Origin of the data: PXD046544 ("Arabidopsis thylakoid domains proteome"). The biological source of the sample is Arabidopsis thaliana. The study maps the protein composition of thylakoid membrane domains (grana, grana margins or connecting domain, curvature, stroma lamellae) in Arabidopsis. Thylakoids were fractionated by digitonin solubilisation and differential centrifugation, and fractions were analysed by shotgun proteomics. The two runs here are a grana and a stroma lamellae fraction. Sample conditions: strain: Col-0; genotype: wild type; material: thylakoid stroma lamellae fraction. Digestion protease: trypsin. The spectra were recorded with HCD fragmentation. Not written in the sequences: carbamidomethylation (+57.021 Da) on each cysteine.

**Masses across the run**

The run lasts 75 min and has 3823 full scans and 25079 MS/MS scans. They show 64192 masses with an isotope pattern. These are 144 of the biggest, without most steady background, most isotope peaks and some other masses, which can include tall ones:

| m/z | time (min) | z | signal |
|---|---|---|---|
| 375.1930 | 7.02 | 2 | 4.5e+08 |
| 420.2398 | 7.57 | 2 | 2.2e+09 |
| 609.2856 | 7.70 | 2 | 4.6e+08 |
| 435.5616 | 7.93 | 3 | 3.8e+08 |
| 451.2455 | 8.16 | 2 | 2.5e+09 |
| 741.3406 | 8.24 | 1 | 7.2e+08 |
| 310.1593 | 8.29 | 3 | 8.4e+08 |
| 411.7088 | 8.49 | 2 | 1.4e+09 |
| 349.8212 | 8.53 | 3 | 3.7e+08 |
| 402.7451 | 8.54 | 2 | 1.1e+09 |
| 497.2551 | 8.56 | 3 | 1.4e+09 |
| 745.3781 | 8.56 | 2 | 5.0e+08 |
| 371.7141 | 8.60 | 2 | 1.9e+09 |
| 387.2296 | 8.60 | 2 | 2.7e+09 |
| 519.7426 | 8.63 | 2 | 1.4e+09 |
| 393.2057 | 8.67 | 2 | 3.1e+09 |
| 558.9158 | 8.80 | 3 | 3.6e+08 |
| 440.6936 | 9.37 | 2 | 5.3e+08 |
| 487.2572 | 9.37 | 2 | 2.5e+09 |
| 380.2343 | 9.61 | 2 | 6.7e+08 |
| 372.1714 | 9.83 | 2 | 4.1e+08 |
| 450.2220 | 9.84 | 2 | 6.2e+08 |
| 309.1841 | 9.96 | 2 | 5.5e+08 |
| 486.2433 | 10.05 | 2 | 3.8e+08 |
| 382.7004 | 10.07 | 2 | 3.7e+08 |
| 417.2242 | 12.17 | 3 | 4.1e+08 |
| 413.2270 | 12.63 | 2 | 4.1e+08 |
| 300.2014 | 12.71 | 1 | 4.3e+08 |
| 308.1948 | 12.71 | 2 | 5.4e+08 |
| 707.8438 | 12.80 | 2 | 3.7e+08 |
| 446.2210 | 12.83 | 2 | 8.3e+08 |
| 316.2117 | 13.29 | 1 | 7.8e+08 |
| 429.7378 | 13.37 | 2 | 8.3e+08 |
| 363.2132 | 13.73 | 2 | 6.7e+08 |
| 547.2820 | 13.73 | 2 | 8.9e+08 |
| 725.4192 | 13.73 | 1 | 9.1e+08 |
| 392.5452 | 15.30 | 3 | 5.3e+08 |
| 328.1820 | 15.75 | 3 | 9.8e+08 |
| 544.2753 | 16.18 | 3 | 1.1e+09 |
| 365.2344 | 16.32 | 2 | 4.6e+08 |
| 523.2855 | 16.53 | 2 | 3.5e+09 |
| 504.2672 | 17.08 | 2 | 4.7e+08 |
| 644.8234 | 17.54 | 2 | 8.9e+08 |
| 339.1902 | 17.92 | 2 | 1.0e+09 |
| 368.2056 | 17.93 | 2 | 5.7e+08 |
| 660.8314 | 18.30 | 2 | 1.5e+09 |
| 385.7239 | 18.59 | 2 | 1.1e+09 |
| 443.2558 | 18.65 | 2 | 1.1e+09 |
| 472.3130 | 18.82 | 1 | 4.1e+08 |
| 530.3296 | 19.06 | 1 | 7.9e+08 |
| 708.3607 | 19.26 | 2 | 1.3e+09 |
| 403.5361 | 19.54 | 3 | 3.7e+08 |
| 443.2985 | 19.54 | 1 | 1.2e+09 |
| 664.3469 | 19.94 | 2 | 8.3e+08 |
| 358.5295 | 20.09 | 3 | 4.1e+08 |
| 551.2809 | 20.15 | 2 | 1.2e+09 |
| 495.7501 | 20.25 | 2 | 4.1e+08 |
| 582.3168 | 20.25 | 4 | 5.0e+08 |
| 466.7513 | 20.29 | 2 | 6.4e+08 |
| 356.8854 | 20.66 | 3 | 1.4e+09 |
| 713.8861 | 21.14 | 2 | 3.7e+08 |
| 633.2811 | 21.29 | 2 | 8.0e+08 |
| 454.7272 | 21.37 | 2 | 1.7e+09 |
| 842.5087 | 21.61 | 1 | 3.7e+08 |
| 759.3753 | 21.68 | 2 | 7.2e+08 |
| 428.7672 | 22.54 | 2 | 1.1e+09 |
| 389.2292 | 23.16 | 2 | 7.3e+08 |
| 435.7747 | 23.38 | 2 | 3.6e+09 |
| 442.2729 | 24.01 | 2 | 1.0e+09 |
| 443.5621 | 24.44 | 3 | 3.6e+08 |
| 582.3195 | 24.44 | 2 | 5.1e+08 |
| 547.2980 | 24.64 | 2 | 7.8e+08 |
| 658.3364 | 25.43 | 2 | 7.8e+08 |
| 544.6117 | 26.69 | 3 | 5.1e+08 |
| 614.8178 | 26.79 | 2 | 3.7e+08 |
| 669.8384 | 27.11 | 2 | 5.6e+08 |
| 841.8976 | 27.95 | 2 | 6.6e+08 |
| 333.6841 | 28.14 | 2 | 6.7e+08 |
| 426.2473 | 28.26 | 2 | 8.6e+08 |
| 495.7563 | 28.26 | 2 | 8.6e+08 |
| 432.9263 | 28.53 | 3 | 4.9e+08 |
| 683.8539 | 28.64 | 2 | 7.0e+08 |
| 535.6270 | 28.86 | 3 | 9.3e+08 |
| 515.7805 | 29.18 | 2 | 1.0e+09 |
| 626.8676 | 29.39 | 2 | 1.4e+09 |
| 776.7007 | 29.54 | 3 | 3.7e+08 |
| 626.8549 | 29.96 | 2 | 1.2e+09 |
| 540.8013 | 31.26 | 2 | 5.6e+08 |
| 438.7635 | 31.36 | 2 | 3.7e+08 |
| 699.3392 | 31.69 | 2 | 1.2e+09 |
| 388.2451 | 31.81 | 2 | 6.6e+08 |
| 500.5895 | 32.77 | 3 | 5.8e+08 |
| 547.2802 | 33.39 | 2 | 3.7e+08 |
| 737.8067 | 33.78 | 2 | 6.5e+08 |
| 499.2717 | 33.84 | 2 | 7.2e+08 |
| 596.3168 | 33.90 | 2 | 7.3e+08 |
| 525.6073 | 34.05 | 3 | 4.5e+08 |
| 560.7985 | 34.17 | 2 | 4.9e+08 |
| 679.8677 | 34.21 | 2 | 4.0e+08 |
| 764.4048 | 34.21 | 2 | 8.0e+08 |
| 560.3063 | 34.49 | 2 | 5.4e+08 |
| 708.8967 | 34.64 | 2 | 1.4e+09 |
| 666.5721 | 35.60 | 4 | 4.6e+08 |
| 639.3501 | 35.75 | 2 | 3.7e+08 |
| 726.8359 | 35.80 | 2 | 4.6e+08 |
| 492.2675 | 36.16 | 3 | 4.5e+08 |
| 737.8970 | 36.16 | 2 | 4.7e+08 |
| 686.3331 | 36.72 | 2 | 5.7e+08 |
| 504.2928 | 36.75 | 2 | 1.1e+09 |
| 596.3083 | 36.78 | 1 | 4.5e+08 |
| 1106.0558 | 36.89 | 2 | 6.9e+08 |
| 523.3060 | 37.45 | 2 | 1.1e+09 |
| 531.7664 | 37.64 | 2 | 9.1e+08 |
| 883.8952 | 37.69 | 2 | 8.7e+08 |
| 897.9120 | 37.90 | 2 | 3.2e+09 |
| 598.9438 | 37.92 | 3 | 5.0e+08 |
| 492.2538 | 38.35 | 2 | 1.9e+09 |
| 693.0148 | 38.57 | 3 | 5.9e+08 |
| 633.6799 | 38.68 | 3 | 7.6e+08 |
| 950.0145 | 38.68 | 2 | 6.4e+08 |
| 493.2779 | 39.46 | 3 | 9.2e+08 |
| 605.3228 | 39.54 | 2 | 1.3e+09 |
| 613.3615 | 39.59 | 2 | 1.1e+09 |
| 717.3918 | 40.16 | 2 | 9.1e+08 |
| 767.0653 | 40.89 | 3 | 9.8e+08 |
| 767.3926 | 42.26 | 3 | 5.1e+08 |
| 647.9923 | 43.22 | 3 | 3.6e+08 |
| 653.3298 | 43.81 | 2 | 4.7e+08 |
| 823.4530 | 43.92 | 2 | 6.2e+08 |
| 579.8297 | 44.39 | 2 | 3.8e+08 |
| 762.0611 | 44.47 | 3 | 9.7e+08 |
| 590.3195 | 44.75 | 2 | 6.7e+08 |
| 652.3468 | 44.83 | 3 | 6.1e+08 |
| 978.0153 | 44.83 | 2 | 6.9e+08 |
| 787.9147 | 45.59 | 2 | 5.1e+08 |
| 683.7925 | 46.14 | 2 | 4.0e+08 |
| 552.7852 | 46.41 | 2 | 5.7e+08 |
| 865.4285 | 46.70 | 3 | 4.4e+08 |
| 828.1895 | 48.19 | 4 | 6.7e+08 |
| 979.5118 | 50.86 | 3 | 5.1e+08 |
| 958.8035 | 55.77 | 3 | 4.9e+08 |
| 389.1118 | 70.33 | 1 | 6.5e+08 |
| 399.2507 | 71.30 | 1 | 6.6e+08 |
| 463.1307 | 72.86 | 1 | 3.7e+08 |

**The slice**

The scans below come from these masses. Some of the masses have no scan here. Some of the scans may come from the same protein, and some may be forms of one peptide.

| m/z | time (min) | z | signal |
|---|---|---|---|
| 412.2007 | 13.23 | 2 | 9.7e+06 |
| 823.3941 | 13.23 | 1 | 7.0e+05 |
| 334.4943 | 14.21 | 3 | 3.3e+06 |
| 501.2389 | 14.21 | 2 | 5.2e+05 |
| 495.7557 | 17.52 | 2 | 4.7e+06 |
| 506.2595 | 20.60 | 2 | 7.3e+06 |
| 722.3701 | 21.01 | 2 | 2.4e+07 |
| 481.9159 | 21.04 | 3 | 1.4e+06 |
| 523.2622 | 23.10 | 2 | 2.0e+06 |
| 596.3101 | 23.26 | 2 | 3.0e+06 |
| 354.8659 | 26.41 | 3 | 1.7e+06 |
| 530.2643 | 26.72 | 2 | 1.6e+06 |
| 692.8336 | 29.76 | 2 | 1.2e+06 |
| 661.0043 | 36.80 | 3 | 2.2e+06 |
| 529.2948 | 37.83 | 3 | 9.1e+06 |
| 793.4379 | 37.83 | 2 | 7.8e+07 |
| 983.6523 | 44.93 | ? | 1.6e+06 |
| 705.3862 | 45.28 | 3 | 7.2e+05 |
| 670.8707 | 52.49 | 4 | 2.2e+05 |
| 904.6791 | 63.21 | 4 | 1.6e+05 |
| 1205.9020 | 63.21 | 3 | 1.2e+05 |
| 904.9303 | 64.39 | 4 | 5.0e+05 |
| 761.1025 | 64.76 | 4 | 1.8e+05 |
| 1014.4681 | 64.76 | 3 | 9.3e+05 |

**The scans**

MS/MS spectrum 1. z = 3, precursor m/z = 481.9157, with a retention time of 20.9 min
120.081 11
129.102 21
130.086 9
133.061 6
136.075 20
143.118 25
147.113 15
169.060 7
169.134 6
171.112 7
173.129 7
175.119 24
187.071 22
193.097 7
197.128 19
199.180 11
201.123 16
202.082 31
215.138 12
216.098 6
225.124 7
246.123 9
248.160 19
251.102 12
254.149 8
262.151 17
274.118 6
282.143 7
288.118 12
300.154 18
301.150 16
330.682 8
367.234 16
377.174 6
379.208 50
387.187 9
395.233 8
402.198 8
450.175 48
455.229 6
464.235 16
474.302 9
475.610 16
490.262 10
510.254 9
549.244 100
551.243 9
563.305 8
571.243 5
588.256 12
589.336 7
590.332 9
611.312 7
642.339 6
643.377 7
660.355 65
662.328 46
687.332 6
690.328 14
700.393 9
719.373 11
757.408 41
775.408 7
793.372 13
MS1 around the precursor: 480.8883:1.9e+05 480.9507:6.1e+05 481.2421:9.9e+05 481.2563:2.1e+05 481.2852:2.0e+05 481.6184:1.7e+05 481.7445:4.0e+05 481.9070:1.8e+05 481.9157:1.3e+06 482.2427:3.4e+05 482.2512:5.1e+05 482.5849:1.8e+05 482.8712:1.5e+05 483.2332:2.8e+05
Interpreted peaks:
mz,ion
147.113,y1
248.160,y2
464.235,y4
563.305,y5
660.355,y6
330.682,y6(2+)
757.408,y7
379.208,y7(2+)
202.082,b2
301.150,b3
402.198,b4
588.256,b6
687.332,b7
129.102,y1-H2O
130.086,y1-NH3
642.339,y6-H2O
455.229,b5-H2O
288.118,TAD internal
387.187,VTAD internal
510.254,PPVSE internal
Interpretation: SNVTADVPPVSETK
Probability: 0.99
Close rivals: none
Source protein: Protein THYLAKOID FORMATION 1, chloroplastic (THF1, Q9SKT0)

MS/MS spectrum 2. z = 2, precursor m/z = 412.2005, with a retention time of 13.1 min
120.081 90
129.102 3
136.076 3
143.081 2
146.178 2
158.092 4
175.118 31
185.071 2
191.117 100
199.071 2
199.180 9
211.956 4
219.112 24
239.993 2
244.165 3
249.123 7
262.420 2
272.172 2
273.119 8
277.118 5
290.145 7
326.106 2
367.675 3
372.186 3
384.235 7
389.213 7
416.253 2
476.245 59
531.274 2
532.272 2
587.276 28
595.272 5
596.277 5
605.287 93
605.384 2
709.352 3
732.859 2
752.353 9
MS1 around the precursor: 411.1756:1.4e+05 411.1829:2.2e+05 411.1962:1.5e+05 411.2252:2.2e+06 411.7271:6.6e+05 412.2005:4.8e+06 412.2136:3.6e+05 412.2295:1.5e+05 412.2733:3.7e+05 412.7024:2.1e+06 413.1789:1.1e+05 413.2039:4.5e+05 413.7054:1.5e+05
Interpreted peaks:
mz,ion
175.118,y1
290.145,y2
389.213,y3
476.245,y4
605.287,y5
752.353,y6
219.112,b2
158.092,y1-NH3
273.119,y2-NH3
372.186,y3-NH3
587.276,y5-H2O
367.675,y6-H2O(2+)
191.117,a2
249.123,FE-CO internal
277.118,FE internal
120.081,F immonium
Interpretation: AFESVDR
Probability: 0.99
Close rivals: none
Source protein: Protein phosphatase 2C 57 (PPH1, P49599)

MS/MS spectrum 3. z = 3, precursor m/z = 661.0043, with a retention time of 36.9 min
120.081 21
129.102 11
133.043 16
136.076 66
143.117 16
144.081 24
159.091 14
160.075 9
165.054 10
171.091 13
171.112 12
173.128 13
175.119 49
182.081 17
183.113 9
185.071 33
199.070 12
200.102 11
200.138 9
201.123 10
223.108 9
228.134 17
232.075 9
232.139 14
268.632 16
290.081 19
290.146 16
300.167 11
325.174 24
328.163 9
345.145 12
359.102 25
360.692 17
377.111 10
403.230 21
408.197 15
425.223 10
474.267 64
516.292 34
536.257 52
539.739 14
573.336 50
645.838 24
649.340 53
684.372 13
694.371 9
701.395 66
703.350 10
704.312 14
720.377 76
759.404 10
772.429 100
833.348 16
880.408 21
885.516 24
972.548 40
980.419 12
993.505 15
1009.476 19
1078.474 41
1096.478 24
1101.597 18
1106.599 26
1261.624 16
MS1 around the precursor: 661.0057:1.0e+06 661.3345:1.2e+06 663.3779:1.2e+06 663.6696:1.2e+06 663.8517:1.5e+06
Interpreted peaks:
mz,ion
175.119,y1
290.146,y2
403.230,y3
474.267,y4
573.336,y5
701.395,y6
772.429,y7
885.516,y8
972.548,y9
1101.597,y10
1261.624,y11
408.197,b4
536.257,b5
268.632,b5(2+)
649.340,b6
325.174,b6(2+)
720.377,b7
360.692,b7(2+)
880.408,b8
1096.478,b10
684.372,y6-NH3
703.350,b7-NH3
1078.474,b10-H2O
539.739,b10-H2O(2+)
143.117,VA-CO internal
171.112,VA internal
173.128,SL-CO internal
183.113,SL-H2O internal
200.102,AQ internal
201.123,SL internal
232.075,AC internal
290.081,CE internal
359.102,CES-H2O internal
377.111,CES internal
133.043,C(cam) immonium
Interpretation: HGNVQLACESLAQVALDR
Probability: 0.99
Close rivals: none
Source protein: Protein phosphatase 2C 57 (PPH1, P49599)
Further peaks fit a co-eluting peptide: AGVLFEGGNWDR, charge 2, m/z 660.82; its peaks: b3 228.134, y6 704.312, y7 833.348, y8 980.419

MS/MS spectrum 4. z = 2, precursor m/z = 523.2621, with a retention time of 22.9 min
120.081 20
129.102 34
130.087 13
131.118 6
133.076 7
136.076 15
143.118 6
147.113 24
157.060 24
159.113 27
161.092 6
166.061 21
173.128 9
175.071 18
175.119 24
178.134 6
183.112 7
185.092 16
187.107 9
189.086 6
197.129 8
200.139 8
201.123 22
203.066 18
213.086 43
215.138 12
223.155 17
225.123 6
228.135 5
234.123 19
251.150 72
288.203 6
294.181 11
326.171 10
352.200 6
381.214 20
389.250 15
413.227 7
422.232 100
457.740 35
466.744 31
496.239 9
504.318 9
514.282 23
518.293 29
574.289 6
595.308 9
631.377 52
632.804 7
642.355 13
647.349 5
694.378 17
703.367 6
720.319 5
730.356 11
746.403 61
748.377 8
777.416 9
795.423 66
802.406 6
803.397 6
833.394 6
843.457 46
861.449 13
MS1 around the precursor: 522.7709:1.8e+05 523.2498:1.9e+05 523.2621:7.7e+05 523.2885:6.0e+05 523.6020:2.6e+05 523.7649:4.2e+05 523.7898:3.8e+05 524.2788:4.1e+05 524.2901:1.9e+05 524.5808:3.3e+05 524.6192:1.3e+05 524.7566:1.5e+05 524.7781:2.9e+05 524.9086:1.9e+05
Interpreted peaks:
mz,ion
175.119,y1
288.203,y2
389.250,y3
518.293,y4
631.377,y5
746.403,y6
843.457,y7
422.232,y7(2+)
203.066,b2
413.227,y7-H2O(2+)
175.071,a2
326.171,PDL internal
Interpretation: SDPDLETLR
Probability: 0.99
Close rivals: none
Source protein: Protein MET1, chloroplastic (MET1, Q94BS2)
Further peaks fit a co-eluting peptide: LHTVVDSFK, charge 2, m/z 523.29; its peaks: y1 147.113, b2 251.150, y2 294.181, b3 352.200, y3 381.214, y4 496.239, y5 595.308, y6 694.378, y7 795.423

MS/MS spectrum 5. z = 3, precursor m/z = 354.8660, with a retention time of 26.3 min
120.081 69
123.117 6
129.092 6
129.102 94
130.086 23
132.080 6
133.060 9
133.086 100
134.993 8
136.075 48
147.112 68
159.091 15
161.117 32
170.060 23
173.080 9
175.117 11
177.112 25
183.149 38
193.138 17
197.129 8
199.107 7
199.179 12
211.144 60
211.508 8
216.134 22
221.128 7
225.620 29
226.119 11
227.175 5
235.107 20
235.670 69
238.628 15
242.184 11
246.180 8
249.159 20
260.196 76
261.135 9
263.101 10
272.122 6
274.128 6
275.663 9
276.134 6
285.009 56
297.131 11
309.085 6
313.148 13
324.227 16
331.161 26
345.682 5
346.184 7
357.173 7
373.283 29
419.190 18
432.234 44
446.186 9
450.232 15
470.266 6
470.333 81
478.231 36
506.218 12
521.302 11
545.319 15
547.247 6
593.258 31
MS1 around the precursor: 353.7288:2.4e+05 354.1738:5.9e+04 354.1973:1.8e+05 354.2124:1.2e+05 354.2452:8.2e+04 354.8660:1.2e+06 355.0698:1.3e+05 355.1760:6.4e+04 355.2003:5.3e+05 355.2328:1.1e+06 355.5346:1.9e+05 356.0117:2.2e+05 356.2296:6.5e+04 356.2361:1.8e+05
Interpreted peaks:
mz,ion
147.112,y1
260.196,y2
373.283,y3
470.333,y4
235.670,y4(2+)
216.134,b2
331.161,b3
478.231,b4
593.258,b5
297.131,b5(2+)
129.102,y1-H2O
130.086,y1-NH3
242.184,y2-H2O
199.107,b2-NH3
313.148,b3-H2O
450.232,b8-NH3(2+)
324.227,PLL internal
120.081,F immonium
Interpretation: SKDFDPLLK
Probability: 0.99
Close rivals: none
Source protein: Protein MET1, chloroplastic (MET1, Q94BS2)

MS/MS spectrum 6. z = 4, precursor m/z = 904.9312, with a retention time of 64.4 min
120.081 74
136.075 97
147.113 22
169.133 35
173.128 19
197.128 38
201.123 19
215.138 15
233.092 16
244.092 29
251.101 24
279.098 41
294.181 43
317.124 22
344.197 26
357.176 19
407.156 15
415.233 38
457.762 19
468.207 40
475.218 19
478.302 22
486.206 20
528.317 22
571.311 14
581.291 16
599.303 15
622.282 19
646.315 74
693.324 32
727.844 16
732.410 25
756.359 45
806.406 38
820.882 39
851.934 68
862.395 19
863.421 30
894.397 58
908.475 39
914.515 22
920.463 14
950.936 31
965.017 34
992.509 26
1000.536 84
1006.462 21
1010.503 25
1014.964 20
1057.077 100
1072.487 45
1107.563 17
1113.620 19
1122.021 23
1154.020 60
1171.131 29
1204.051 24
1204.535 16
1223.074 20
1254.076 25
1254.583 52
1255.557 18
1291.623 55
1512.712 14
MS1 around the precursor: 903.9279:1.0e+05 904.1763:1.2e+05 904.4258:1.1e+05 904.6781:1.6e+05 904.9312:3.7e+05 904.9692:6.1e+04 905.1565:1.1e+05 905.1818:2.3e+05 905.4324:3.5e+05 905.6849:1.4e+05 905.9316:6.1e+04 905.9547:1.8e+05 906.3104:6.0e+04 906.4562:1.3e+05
Interpreted peaks:
mz,ion
147.113,y1
294.181,y2
478.302,y4
992.509,y8
1291.623,y11
646.315,y11(2+)
727.844,y12(2+)
756.359,y13(2+)
820.882,y14(2+)
894.397,y15(2+)
950.936,y16(2+)
1014.964,y17(2+)
1072.487,y18(2+)
1154.020,y19(2+)
1254.076,y21(2+)
279.098,b2
475.218,b4
622.282,b5
693.324,b6
806.406,b7
863.421,b8
1010.503,b9
732.410,y6-NH3
862.395,y15-CH4SO(2+)
1006.462,y17-NH3(2+)
1122.021,y19-CH4SO(2+)
251.101,a2
169.133,PV-CO internal
173.128,VT-CO internal
197.128,PV internal
201.123,VT internal
244.092,DQ internal
344.197,PVF internal
357.176,DQL internal
407.156,YDQ internal
415.233,PVFA internal
528.317,PVFAL internal
120.081,F immonium
136.075,Y immonium
1254.583,y21(2+) iso1
Interpretation: YDPVFALGFVTVYDQLM[Oxidation]EGYPSDQDRDAIFK with an M+1 precursor
Probability: 0.99
Close rivals: none
Source protein: Protein THYLAKOID FORMATION 1, chloroplastic (THF1, Q9SKT0)

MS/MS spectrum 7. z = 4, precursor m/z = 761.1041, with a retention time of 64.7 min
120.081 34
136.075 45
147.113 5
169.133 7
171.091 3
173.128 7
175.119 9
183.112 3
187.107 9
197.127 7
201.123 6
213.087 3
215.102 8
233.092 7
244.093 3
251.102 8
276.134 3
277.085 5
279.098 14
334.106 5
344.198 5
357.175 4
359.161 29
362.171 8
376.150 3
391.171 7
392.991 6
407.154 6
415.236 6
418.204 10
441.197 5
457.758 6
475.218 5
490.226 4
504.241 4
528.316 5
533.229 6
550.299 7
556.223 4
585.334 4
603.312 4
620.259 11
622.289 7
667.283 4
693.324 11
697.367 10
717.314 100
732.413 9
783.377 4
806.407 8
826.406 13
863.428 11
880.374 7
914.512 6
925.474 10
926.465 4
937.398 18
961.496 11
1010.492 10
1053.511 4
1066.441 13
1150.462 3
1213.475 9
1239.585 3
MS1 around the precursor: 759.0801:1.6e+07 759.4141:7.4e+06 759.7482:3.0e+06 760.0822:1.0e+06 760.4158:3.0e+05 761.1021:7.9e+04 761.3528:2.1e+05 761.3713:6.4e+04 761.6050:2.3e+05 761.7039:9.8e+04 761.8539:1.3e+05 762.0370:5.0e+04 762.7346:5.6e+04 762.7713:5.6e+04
Interpreted peaks:
mz,ion
175.119,y1
418.204,y3
533.229,y4
620.259,y5
717.314,y6
359.161,y6(2+)
880.374,y7
937.398,y8
1066.441,y9
1213.475,y10
279.098,b2
376.150,b3
475.218,b4
622.289,b5
693.324,b6
806.407,b7
863.428,b8
1010.492,b9
251.102,a2
169.133,PV-CO internal
173.128,VT-CO internal
183.112,VT-H2O internal
197.127,PV internal
201.123,VT internal
213.087,DP internal
244.093,DQ internal
277.085,M[Oxidation]E internal
334.106,M[Oxidation]EG internal
344.198,PVF internal
357.175,DQL internal
407.154,YDQ internal
415.236,PVFA internal
528.316,PVFAL internal
585.334,PVFALG internal
120.081,F immonium
136.075,Y immonium
Interpretation: YDPVFALGFVTVYDQLM[Oxidation]EGYPSDQDR
Probability: 0.99
Close rivals: none
Source protein: Protein THYLAKOID FORMATION 1, chloroplastic (THF1, Q9SKT0)

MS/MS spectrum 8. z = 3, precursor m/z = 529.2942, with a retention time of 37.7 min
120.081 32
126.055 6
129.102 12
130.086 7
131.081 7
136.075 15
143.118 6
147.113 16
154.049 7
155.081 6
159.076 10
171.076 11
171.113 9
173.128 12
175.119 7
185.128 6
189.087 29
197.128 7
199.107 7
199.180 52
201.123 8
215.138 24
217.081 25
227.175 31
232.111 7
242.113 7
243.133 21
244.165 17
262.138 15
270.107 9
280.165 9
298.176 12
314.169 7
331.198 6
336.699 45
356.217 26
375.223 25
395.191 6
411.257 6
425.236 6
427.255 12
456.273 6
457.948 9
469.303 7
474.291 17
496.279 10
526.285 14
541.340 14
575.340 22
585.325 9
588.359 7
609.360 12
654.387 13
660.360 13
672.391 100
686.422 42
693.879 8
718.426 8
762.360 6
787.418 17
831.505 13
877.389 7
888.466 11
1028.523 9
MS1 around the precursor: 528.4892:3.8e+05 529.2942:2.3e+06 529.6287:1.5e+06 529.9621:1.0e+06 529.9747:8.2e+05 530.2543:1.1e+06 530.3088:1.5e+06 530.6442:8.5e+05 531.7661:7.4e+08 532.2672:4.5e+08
Interpreted peaks:
mz,ion
147.113,y1
262.138,y2
375.223,y3
474.291,y4
575.340,y5
672.391,y6
336.699,y6(2+)
787.418,y7
888.466,y8
227.175,b2
356.217,b3
469.303,b4
129.102,y1-H2O
130.086,y1-NH3
654.387,y6-H2O
1028.523,y10-H2O
609.360,b6-H2O
199.180,a2
131.081,AS-CO internal
159.076,AS internal
171.113,PT-CO internal
173.128,TV-CO internal
185.128,LA internal
189.087,TD-CO internal
199.107,PT internal
201.123,TV internal
215.138,LE-CO internal
217.081,TD internal
243.133,LE internal
280.165,PTV-H2O internal
298.176,PTV internal
314.169,ELA internal
411.257,PTVL internal
427.255,LELA internal
526.285,PTVLD internal
Interpretation: LLELASATDPTVLDK
Probability: 0.99
Close rivals: none
Source protein: Protein THYLAKOID FORMATION 1, chloroplastic (THF1, Q9SKT0)

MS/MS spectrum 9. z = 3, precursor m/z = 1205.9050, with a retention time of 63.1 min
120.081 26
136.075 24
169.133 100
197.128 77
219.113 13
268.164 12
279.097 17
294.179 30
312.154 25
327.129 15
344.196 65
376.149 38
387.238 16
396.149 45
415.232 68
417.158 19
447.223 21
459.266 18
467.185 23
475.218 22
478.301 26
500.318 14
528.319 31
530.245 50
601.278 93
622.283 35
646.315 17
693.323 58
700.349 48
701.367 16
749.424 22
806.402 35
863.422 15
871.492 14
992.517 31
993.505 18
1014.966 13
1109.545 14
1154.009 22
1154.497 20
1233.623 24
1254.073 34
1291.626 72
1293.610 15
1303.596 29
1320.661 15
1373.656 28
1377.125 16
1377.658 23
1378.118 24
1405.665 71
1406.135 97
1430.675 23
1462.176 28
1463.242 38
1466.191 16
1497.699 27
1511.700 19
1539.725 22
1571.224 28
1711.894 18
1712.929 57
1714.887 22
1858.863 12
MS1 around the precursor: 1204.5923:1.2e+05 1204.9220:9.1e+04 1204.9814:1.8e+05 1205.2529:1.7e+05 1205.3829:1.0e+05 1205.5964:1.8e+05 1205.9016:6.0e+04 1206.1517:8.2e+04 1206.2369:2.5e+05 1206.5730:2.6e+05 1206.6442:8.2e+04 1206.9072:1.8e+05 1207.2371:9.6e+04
Against scan 7, the neutral mass is about 574.31 Da heavier. The peaks in common include scan 7's b2, b3, b4, b5, b6, b7 and b8. Shifted by that mass, divided by the ion's charge: scan 7's y1 to 749.424 (y6 here), y3 to 992.517 (y8 here), y6 to 1291.626 (y11 here), y6(2+) to 646.315 (y11(2+) here), y8 to 1511.700 (y13 here).
Interpreted peaks:
mz,ion
294.179,y2
478.301,y4
749.424,y6
992.517,y8
1291.626,y11
646.315,y11(2+)
1511.700,y13
1014.966,y17(2+)
1154.009,y19(2+)
1254.073,y21(2+)
1303.596,y22(2+)
1377.125,y23(2+)
1405.665,y24(2+)
1462.176,y25(2+)
1497.699,y26(2+)
1571.224,y27(2+)
279.097,b2
376.149,b3
475.218,b4
622.283,b5
693.323,b6
806.402,b7
863.422,b8
1109.545,b10
447.223,a4
312.154,DPV internal
344.196,PVF internal
415.232,PVFA internal
528.319,PVFAL internal
120.081,F immonium
136.075,Y immonium
Interpretation: YDPVFALGFVTVYDQLM[Oxidation]EGYPSDQDRDAIFK
Probability: 0.99
Close rivals: none
Source protein: Protein THYLAKOID FORMATION 1, chloroplastic (THF1, Q9SKT0)

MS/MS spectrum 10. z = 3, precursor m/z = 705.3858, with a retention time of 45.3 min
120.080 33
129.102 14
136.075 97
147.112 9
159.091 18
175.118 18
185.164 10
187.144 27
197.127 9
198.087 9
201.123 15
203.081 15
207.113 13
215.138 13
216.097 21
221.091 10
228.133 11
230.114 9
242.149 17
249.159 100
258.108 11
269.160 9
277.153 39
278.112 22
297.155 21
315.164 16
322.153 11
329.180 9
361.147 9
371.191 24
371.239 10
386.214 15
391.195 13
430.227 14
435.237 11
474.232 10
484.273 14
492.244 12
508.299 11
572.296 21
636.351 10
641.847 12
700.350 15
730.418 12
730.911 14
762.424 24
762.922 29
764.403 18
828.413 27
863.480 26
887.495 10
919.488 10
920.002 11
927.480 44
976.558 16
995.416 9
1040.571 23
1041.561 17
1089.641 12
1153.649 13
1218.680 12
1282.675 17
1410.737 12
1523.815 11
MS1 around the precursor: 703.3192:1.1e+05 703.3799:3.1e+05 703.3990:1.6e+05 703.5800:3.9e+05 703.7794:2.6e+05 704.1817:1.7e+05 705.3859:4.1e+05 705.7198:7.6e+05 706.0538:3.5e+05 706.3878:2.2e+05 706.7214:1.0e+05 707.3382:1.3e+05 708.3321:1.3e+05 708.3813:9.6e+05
Interpreted peaks:
mz,ion
175.118,y1
322.153,y2
435.237,y3
572.296,y4
700.350,y5
828.413,y6
927.480,y7
1040.571,y8
1153.649,y9
1282.675,y10
641.847,y10(2+)
1410.737,y11
1523.815,y12
762.424,y12(2+)
919.488,y15(2+)
277.153,b2
391.195,b3
492.244,b4
371.239,y3-CH4SO
508.299,y4-CH4SO
636.351,y5-CH4SO
863.480,y7-CH4SO
976.558,y8-CH4SO
1089.641,y9-CH4SO
730.418,y12-CH4SO(2+)
887.495,y15-CH4SO(2+)
474.232,b4-H2O
249.159,a2
198.087,NT-H2O internal
201.123,TV internal
216.097,NT internal
228.133,VQ internal
230.114,QE-CO internal
242.149,LQ internal
258.108,QE internal
278.112,YN internal
297.155,NTV-H2O internal
315.164,NTV internal
371.191,LQE internal
484.273,LQEL internal
136.075,Y immonium
762.922,y12(2+) iso1
Interpretation: IYNTVLQELIVQQHLM[Oxidation]R
Probability: 0.99
Close rivals: none
Source protein: Protein THYLAKOID FORMATION 1, chloroplastic (THF1, Q9SKT0)

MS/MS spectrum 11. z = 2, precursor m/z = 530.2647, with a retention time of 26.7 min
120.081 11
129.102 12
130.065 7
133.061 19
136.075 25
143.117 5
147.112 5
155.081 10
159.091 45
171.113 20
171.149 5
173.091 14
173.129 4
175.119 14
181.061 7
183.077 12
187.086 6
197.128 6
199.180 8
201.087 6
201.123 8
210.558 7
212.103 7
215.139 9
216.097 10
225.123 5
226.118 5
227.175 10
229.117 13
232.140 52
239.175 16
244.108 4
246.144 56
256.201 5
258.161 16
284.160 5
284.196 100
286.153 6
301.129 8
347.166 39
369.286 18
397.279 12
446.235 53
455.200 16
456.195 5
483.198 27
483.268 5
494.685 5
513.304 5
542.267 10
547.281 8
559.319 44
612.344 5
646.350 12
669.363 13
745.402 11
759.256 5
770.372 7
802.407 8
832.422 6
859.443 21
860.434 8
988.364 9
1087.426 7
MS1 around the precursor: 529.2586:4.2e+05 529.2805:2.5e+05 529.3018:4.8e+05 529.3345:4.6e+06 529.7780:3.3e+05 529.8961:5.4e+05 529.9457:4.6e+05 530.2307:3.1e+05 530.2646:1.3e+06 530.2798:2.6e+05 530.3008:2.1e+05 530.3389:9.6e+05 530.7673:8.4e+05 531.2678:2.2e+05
Interpreted peaks:
mz,ion
175.119,y1
232.140,y2
347.166,y3
446.235,y4
559.319,y5
745.402,y6
859.443,y8
201.087,b2
183.077,b2-H2O
483.198,b5-H2O
173.091,a2
301.129,GGW internal
159.091,W immonium
Interpretation: EAGGWIVN[Deamidated]GR
Probability: 0.99
Close rivals: none
Source protein: Protein phosphatase 2C 57 (PPH1, P49599)

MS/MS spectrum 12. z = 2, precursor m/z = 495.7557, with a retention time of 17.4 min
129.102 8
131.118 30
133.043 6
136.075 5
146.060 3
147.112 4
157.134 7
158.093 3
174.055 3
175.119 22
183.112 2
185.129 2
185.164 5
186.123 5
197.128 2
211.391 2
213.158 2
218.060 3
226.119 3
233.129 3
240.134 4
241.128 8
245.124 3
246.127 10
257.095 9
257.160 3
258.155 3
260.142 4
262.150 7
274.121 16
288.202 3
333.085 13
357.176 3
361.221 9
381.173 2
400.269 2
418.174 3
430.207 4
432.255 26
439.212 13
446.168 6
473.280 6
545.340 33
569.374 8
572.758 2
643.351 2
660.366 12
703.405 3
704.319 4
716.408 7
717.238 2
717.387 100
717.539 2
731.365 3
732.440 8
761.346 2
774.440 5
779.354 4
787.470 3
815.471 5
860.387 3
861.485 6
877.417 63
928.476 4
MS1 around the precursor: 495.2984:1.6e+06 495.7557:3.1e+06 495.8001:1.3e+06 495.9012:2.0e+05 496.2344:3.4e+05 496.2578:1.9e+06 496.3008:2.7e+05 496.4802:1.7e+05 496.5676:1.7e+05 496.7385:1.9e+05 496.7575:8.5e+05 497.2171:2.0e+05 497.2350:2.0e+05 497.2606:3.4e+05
Interpreted peaks:
mz,ion
175.119,y1
262.150,y2
361.221,y3
432.255,y4
545.340,y5
660.366,y6
717.387,y7
877.417,y8
439.212,y8(2+)
274.121,b2
446.168,b4
158.093,y1-NH3
245.124,y2-NH3
860.387,y8-NH3
430.207,y8-H2O(2+)
246.127,a2
418.174,a4
157.134,IA-CO internal
185.129,IA internal
218.060,CG internal
333.085,CGD internal
357.176,GDIA internal
133.043,C(cam) immonium
Interpretation: ICGDIAVSR
Probability: 0.99
Close rivals: none
Source protein: Protein phosphatase 2C 57 (PPH1, P49599)
Further peaks fit a co-eluting peptide: TRYPVVVR, charge 2, m/z 495.30; its peaks: b2 258.155, y5 569.374, b6 716.408, y6 732.440, b7 815.471

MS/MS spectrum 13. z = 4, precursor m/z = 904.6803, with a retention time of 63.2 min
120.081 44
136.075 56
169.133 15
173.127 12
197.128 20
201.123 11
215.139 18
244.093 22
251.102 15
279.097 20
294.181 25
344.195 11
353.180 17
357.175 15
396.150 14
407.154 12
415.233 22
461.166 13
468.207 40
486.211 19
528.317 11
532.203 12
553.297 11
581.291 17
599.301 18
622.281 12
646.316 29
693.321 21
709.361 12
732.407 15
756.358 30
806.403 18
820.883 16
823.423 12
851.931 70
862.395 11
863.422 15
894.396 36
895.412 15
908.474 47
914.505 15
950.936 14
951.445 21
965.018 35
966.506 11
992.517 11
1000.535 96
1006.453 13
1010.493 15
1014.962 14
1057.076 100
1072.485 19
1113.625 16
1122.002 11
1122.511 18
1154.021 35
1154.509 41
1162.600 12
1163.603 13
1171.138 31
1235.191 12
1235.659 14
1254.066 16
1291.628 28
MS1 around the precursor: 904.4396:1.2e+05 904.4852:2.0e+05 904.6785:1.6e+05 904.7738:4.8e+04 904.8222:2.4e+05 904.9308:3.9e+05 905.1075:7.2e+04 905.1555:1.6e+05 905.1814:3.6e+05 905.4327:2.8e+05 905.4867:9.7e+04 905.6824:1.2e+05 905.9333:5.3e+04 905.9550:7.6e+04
The same neutral mass as scan 9, at another charge and at about the same time. Shared peaks include scan 9's b8, y2, y8, y11, y11(2+), y17(2+), y19(2+) and y21(2+).
Interpreted peaks:
mz,ion
294.181,y2
992.517,y8
1291.628,y11
646.316,y11(2+)
756.358,y13(2+)
820.883,y14(2+)
894.396,y15(2+)
950.936,y16(2+)
1014.962,y17(2+)
1072.485,y18(2+)
1154.021,y19(2+)
1254.066,y21(2+)
279.097,b2
622.281,b5
693.321,b6
806.403,b7
863.422,b8
1010.493,b9
732.407,y6-NH3
862.395,y15-CH4SO(2+)
1006.453,y17-NH3(2+)
251.102,a2
344.195,PVF internal
357.175,DQL internal
407.154,YDQ internal
415.233,PVFA internal
528.317,PVFAL internal
120.081,F immonium
136.075,Y immonium
951.445,y16(2+) iso1
Interpretation: YDPVFALGFVTVYDQLM[Oxidation]EGYPSDQDRDAIFK
Probability: 0.99
Close rivals: none
Source protein: Protein THYLAKOID FORMATION 1, chloroplastic (THF1, Q9SKT0)

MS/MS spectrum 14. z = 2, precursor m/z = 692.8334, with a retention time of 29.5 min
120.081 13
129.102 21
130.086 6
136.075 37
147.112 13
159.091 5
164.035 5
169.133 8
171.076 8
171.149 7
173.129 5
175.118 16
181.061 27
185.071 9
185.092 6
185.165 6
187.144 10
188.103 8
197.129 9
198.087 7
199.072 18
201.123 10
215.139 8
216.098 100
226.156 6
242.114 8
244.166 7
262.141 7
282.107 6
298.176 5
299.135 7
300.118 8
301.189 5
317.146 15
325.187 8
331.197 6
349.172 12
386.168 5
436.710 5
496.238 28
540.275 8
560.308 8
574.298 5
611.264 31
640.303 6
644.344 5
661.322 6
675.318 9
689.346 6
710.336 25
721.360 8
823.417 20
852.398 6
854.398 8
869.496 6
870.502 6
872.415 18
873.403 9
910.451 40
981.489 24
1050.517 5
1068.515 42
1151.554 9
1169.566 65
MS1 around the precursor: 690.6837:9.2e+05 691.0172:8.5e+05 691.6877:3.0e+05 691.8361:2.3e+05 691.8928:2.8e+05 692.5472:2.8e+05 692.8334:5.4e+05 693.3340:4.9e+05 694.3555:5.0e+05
Interpreted peaks:
mz,ion
147.112,y1
262.141,y2
349.172,y3
496.238,y4
611.264,y5
710.336,y6
823.417,y7
910.451,y8
981.489,y9
1068.515,y10
1169.566,y11
216.098,b2
317.146,b3
129.102,y1-H2O
130.086,y1-NH3
1050.517,y10-H2O
1151.554,y11-H2O
640.303,y12-H2O(2+)
198.087,b2-H2O
199.072,b2-NH3
299.135,b3-H2O
300.118,b3-NH3
386.168,b4-H2O
188.103,a2
173.129,SL-CO internal
201.123,SL internal
120.081,F immonium
Interpretation: SQTSASLVDFSS[Formyl]K
Probability: 0.80
Close rivals: SQTSASLVDFS[Formyl]SK (0.10)
Positional isomers that this scan does not fully resolve.
Source protein: Protein THYLAKOID FORMATION 1, chloroplastic (THF1, Q9SKT0)

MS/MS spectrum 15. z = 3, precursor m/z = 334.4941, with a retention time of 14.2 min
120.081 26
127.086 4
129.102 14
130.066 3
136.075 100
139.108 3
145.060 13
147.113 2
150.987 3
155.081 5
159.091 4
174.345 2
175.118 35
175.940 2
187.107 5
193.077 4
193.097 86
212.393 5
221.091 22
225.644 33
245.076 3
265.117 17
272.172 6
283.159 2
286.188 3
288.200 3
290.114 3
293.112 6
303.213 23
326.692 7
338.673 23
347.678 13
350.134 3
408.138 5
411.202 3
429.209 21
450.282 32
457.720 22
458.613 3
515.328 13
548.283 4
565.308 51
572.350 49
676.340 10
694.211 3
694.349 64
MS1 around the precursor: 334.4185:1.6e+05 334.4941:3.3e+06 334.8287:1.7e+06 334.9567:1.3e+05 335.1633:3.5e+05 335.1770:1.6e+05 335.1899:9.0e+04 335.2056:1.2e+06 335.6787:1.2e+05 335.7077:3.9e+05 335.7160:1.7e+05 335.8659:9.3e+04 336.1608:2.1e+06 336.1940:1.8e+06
Interpreted peaks:
mz,ion
175.118,y1
303.213,y2
450.282,y3
225.644,y3(2+)
565.308,y4
283.159,y4(2+)
694.349,y5
347.678,y5(2+)
429.209,y6(2+)
457.720,y7(2+)
145.060,b2
286.188,y2-NH3
548.283,y4-NH3
676.340,y5-H2O
338.673,y5-H2O(2+)
290.114,b3-H2O
193.097,GY-CO internal
221.091,GY internal
245.076,ED internal
265.117,YE-CO internal
293.112,YE internal
350.134,GYE internal
408.138,YED internal
120.081,F immonium
136.075,Y immonium
Interpretation: SGYEDFKR
Probability: 0.99
Close rivals: none
Source protein: Protein MET1, chloroplastic (MET1, Q94BS2)

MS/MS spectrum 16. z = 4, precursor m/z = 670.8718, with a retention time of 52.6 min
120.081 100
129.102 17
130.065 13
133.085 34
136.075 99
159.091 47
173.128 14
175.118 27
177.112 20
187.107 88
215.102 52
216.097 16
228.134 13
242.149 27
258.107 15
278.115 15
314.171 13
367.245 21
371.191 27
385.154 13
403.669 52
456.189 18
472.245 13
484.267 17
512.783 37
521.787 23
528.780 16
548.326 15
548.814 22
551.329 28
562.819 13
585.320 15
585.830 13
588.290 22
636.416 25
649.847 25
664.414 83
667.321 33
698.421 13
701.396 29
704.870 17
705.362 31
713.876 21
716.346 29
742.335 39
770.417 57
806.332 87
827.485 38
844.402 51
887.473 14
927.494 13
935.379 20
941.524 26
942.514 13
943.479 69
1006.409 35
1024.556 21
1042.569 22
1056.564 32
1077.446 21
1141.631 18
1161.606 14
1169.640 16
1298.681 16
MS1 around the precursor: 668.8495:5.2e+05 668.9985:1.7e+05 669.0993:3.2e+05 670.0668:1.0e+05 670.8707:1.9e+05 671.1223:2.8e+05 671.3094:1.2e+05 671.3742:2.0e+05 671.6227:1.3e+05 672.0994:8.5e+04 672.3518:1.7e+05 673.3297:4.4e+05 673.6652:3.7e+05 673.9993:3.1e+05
Interpreted peaks:
mz,ion
175.118,y1
588.290,y4
716.346,y5
844.402,y6
943.479,y7
472.245,y7(2+)
1056.564,y8
528.780,y8(2+)
1169.640,y9
585.320,y9(2+)
1298.681,y10
649.847,y10(2+)
713.876,y11(2+)
770.417,y12(2+)
927.494,y15(2+)
367.245,b3
551.329,b5
664.414,b6
827.485,b7
941.524,b8
1042.569,b9
521.787,b9(2+)
1141.631,b10
704.870,y11-H2O(2+)
705.362,y11-NH3(2+)
1024.556,b9-H2O
512.783,b9-H2O(2+)
562.819,b10-NH3(2+)
636.416,a6
216.097,NT internal
228.134,VQ internal
242.149,LQ internal
258.107,QE internal
278.115,YN internal
371.191,LQE internal
136.075,Y immonium
Interpretation: RPIPSIYNTVLQELIVQQHLM[Dioxidation]R
Probability: 0.85
Close rivals: none
Source protein: Protein THYLAKOID FORMATION 1, chloroplastic (THF1, Q9SKT0)

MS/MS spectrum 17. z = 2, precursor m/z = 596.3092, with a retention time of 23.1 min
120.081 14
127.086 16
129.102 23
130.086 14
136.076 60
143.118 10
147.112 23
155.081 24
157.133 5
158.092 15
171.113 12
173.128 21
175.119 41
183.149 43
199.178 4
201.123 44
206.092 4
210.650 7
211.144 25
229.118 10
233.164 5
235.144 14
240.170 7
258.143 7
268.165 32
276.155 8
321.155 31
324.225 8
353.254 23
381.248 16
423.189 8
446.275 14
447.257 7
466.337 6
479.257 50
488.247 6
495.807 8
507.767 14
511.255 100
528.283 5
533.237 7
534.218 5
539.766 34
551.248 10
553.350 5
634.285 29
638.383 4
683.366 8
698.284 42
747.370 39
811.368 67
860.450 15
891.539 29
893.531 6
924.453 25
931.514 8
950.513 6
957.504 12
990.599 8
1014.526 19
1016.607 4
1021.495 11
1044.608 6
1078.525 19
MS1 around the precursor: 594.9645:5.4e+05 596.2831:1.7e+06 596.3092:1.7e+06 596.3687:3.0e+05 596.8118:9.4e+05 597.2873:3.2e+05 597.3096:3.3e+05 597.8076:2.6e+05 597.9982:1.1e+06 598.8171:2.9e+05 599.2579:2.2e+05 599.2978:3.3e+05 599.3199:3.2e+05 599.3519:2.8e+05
Interpreted peaks:
mz,ion
147.112,y1
276.155,y2
423.189,y3
551.248,y4
698.284,y5
811.368,y6
924.453,y7
1021.495,y8
511.255,y8(2+)
1078.525,y9
539.766,y9(2+)
171.113,b2
268.165,b3
381.248,b4
129.102,y1-H2O
130.086,y1-NH3
258.143,y2-H2O
533.237,y4-H2O
534.218,y4-NH3
634.285,y5-CH4SO
747.370,y6-CH4SO
860.450,y7-CH4SO
957.504,y8-CH4SO
479.257,y8-CH4SO(2+)
1014.526,y9-CH4SO
507.767,y9-CH4SO(2+)
143.118,a2
240.170,a3
353.254,a4
324.225,PLL internal
Interpretation: IGPLLM[Oxidation]QM[Oxidation]EK
Probability: 0.99
Close rivals: none
Source protein: Protein MET1, chloroplastic (MET1, Q94BS2)

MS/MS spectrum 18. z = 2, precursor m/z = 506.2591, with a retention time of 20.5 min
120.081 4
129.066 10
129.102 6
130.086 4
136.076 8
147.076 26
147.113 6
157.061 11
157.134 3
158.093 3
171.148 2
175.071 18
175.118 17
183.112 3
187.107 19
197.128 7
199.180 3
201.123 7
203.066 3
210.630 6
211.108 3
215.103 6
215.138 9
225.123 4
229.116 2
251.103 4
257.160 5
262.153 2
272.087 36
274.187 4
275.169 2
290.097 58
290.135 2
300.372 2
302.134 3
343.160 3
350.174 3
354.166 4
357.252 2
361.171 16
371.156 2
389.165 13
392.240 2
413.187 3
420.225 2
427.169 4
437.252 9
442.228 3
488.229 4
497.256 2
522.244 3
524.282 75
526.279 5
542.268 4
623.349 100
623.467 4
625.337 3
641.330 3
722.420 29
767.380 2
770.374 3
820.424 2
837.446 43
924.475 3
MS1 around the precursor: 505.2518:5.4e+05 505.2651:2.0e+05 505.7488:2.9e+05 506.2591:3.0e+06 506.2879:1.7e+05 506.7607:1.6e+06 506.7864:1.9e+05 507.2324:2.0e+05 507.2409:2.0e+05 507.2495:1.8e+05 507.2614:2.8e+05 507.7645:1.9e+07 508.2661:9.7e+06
Interpreted peaks:
mz,ion
175.118,y1
274.187,y2
437.252,y3
524.282,y4
623.349,y5
722.420,y6
837.446,y7
924.475,y8
175.071,b2
290.097,b3
389.165,b4
488.229,b5
158.093,y1-NH3
257.160,y2-NH3
420.225,y3-NH3
820.424,y7-NH3
157.061,b2-H2O
272.087,b3-H2O
371.156,b4-H2O
147.076,a2
361.171,a4
497.256,prec-H2O(2+)
187.107,VS internal
203.066,SD internal
215.103,DV internal
251.103,SY internal
302.134,SDV internal
136.076,Y immonium
Interpretation: SSDVVSYVR
Probability: 0.99
Close rivals: none
Source protein: Protein phosphatase 2C 57 (PPH1, P49599)

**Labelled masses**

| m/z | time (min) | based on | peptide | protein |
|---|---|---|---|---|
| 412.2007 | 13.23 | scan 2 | AFESVDR | PPH1 |
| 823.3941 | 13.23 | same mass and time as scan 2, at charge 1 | AFESVDR | PPH1 |
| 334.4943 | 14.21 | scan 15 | SGYEDFKR | MET1 |
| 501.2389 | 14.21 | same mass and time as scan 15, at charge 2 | SGYEDFKR | MET1 |
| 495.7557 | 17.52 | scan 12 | ICGDIAVSR | PPH1 |
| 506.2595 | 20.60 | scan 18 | SSDVVSYVR | PPH1 |
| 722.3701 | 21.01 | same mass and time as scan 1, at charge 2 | SNVTADVPPVSETK | THF1 |
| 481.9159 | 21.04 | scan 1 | SNVTADVPPVSETK | THF1 |
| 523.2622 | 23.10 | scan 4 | SDPDLETLR | MET1 |
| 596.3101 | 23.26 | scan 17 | IGPLLM[Oxidation]QM[Oxidation]EK | MET1 |
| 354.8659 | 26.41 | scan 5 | SKDFDPLLK | MET1 |
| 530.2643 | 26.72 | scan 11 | EAGGWIVN[Deamidated]GR | PPH1 |
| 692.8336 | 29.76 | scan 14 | SQTSASLVDFSS[Formyl]K (site uncertain) | THF1 |
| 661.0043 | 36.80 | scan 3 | HGNVQLACESLAQVALDR | PPH1 |
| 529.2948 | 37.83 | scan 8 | LLELASATDPTVLDK | THF1 |
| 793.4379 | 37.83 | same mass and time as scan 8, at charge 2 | LLELASATDPTVLDK | THF1 |
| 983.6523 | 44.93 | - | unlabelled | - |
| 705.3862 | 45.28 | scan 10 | IYNTVLQELIVQQHLM[Oxidation]R | THF1 |
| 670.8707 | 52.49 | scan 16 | RPIPSIYNTVLQELIVQQHLM[Dioxidation]R | THF1 |
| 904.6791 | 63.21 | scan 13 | YDPVFALGFVTVYDQLM[Oxidation]EGYPSDQDRDAIFK | THF1 |
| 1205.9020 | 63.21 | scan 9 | YDPVFALGFVTVYDQLM[Oxidation]EGYPSDQDRDAIFK | THF1 |
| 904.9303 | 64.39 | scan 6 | YDPVFALGFVTVYDQLM[Oxidation]EGYPSDQDRDAIFK with an M+1 precursor | THF1 |
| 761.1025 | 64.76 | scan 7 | YDPVFALGFVTVYDQLM[Oxidation]EGYPSDQDR | THF1 |
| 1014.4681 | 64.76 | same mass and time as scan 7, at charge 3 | YDPVFALGFVTVYDQLM[Oxidation]EGYPSDQDR | THF1 |

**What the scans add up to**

- Scans 1, 6, 7, 8, 9, 10, 13, 14 and 16: 7 peptides of Protein THYLAKOID FORMATION 1, chloroplastic (THF1, Q9SKT0). These scans cover residues 58-71, 80-101, 108-138, 164-176 and 210-224 of its 300 residues.
- Scans 2, 3, 11, 12 and 18: 5 peptides of Protein phosphatase 2C 57 (PPH1, P49599). These scans cover residues 137-143, 216-234, 304-312 and 318-335 of its 388 residues.
- Scans 4, 5, 15 and 17: 4 peptides of Protein MET1, chloroplastic (MET1, Q94BS2). These scans cover residues 160-169, 283-290, 293-301 and 303-311 of its 335 residues.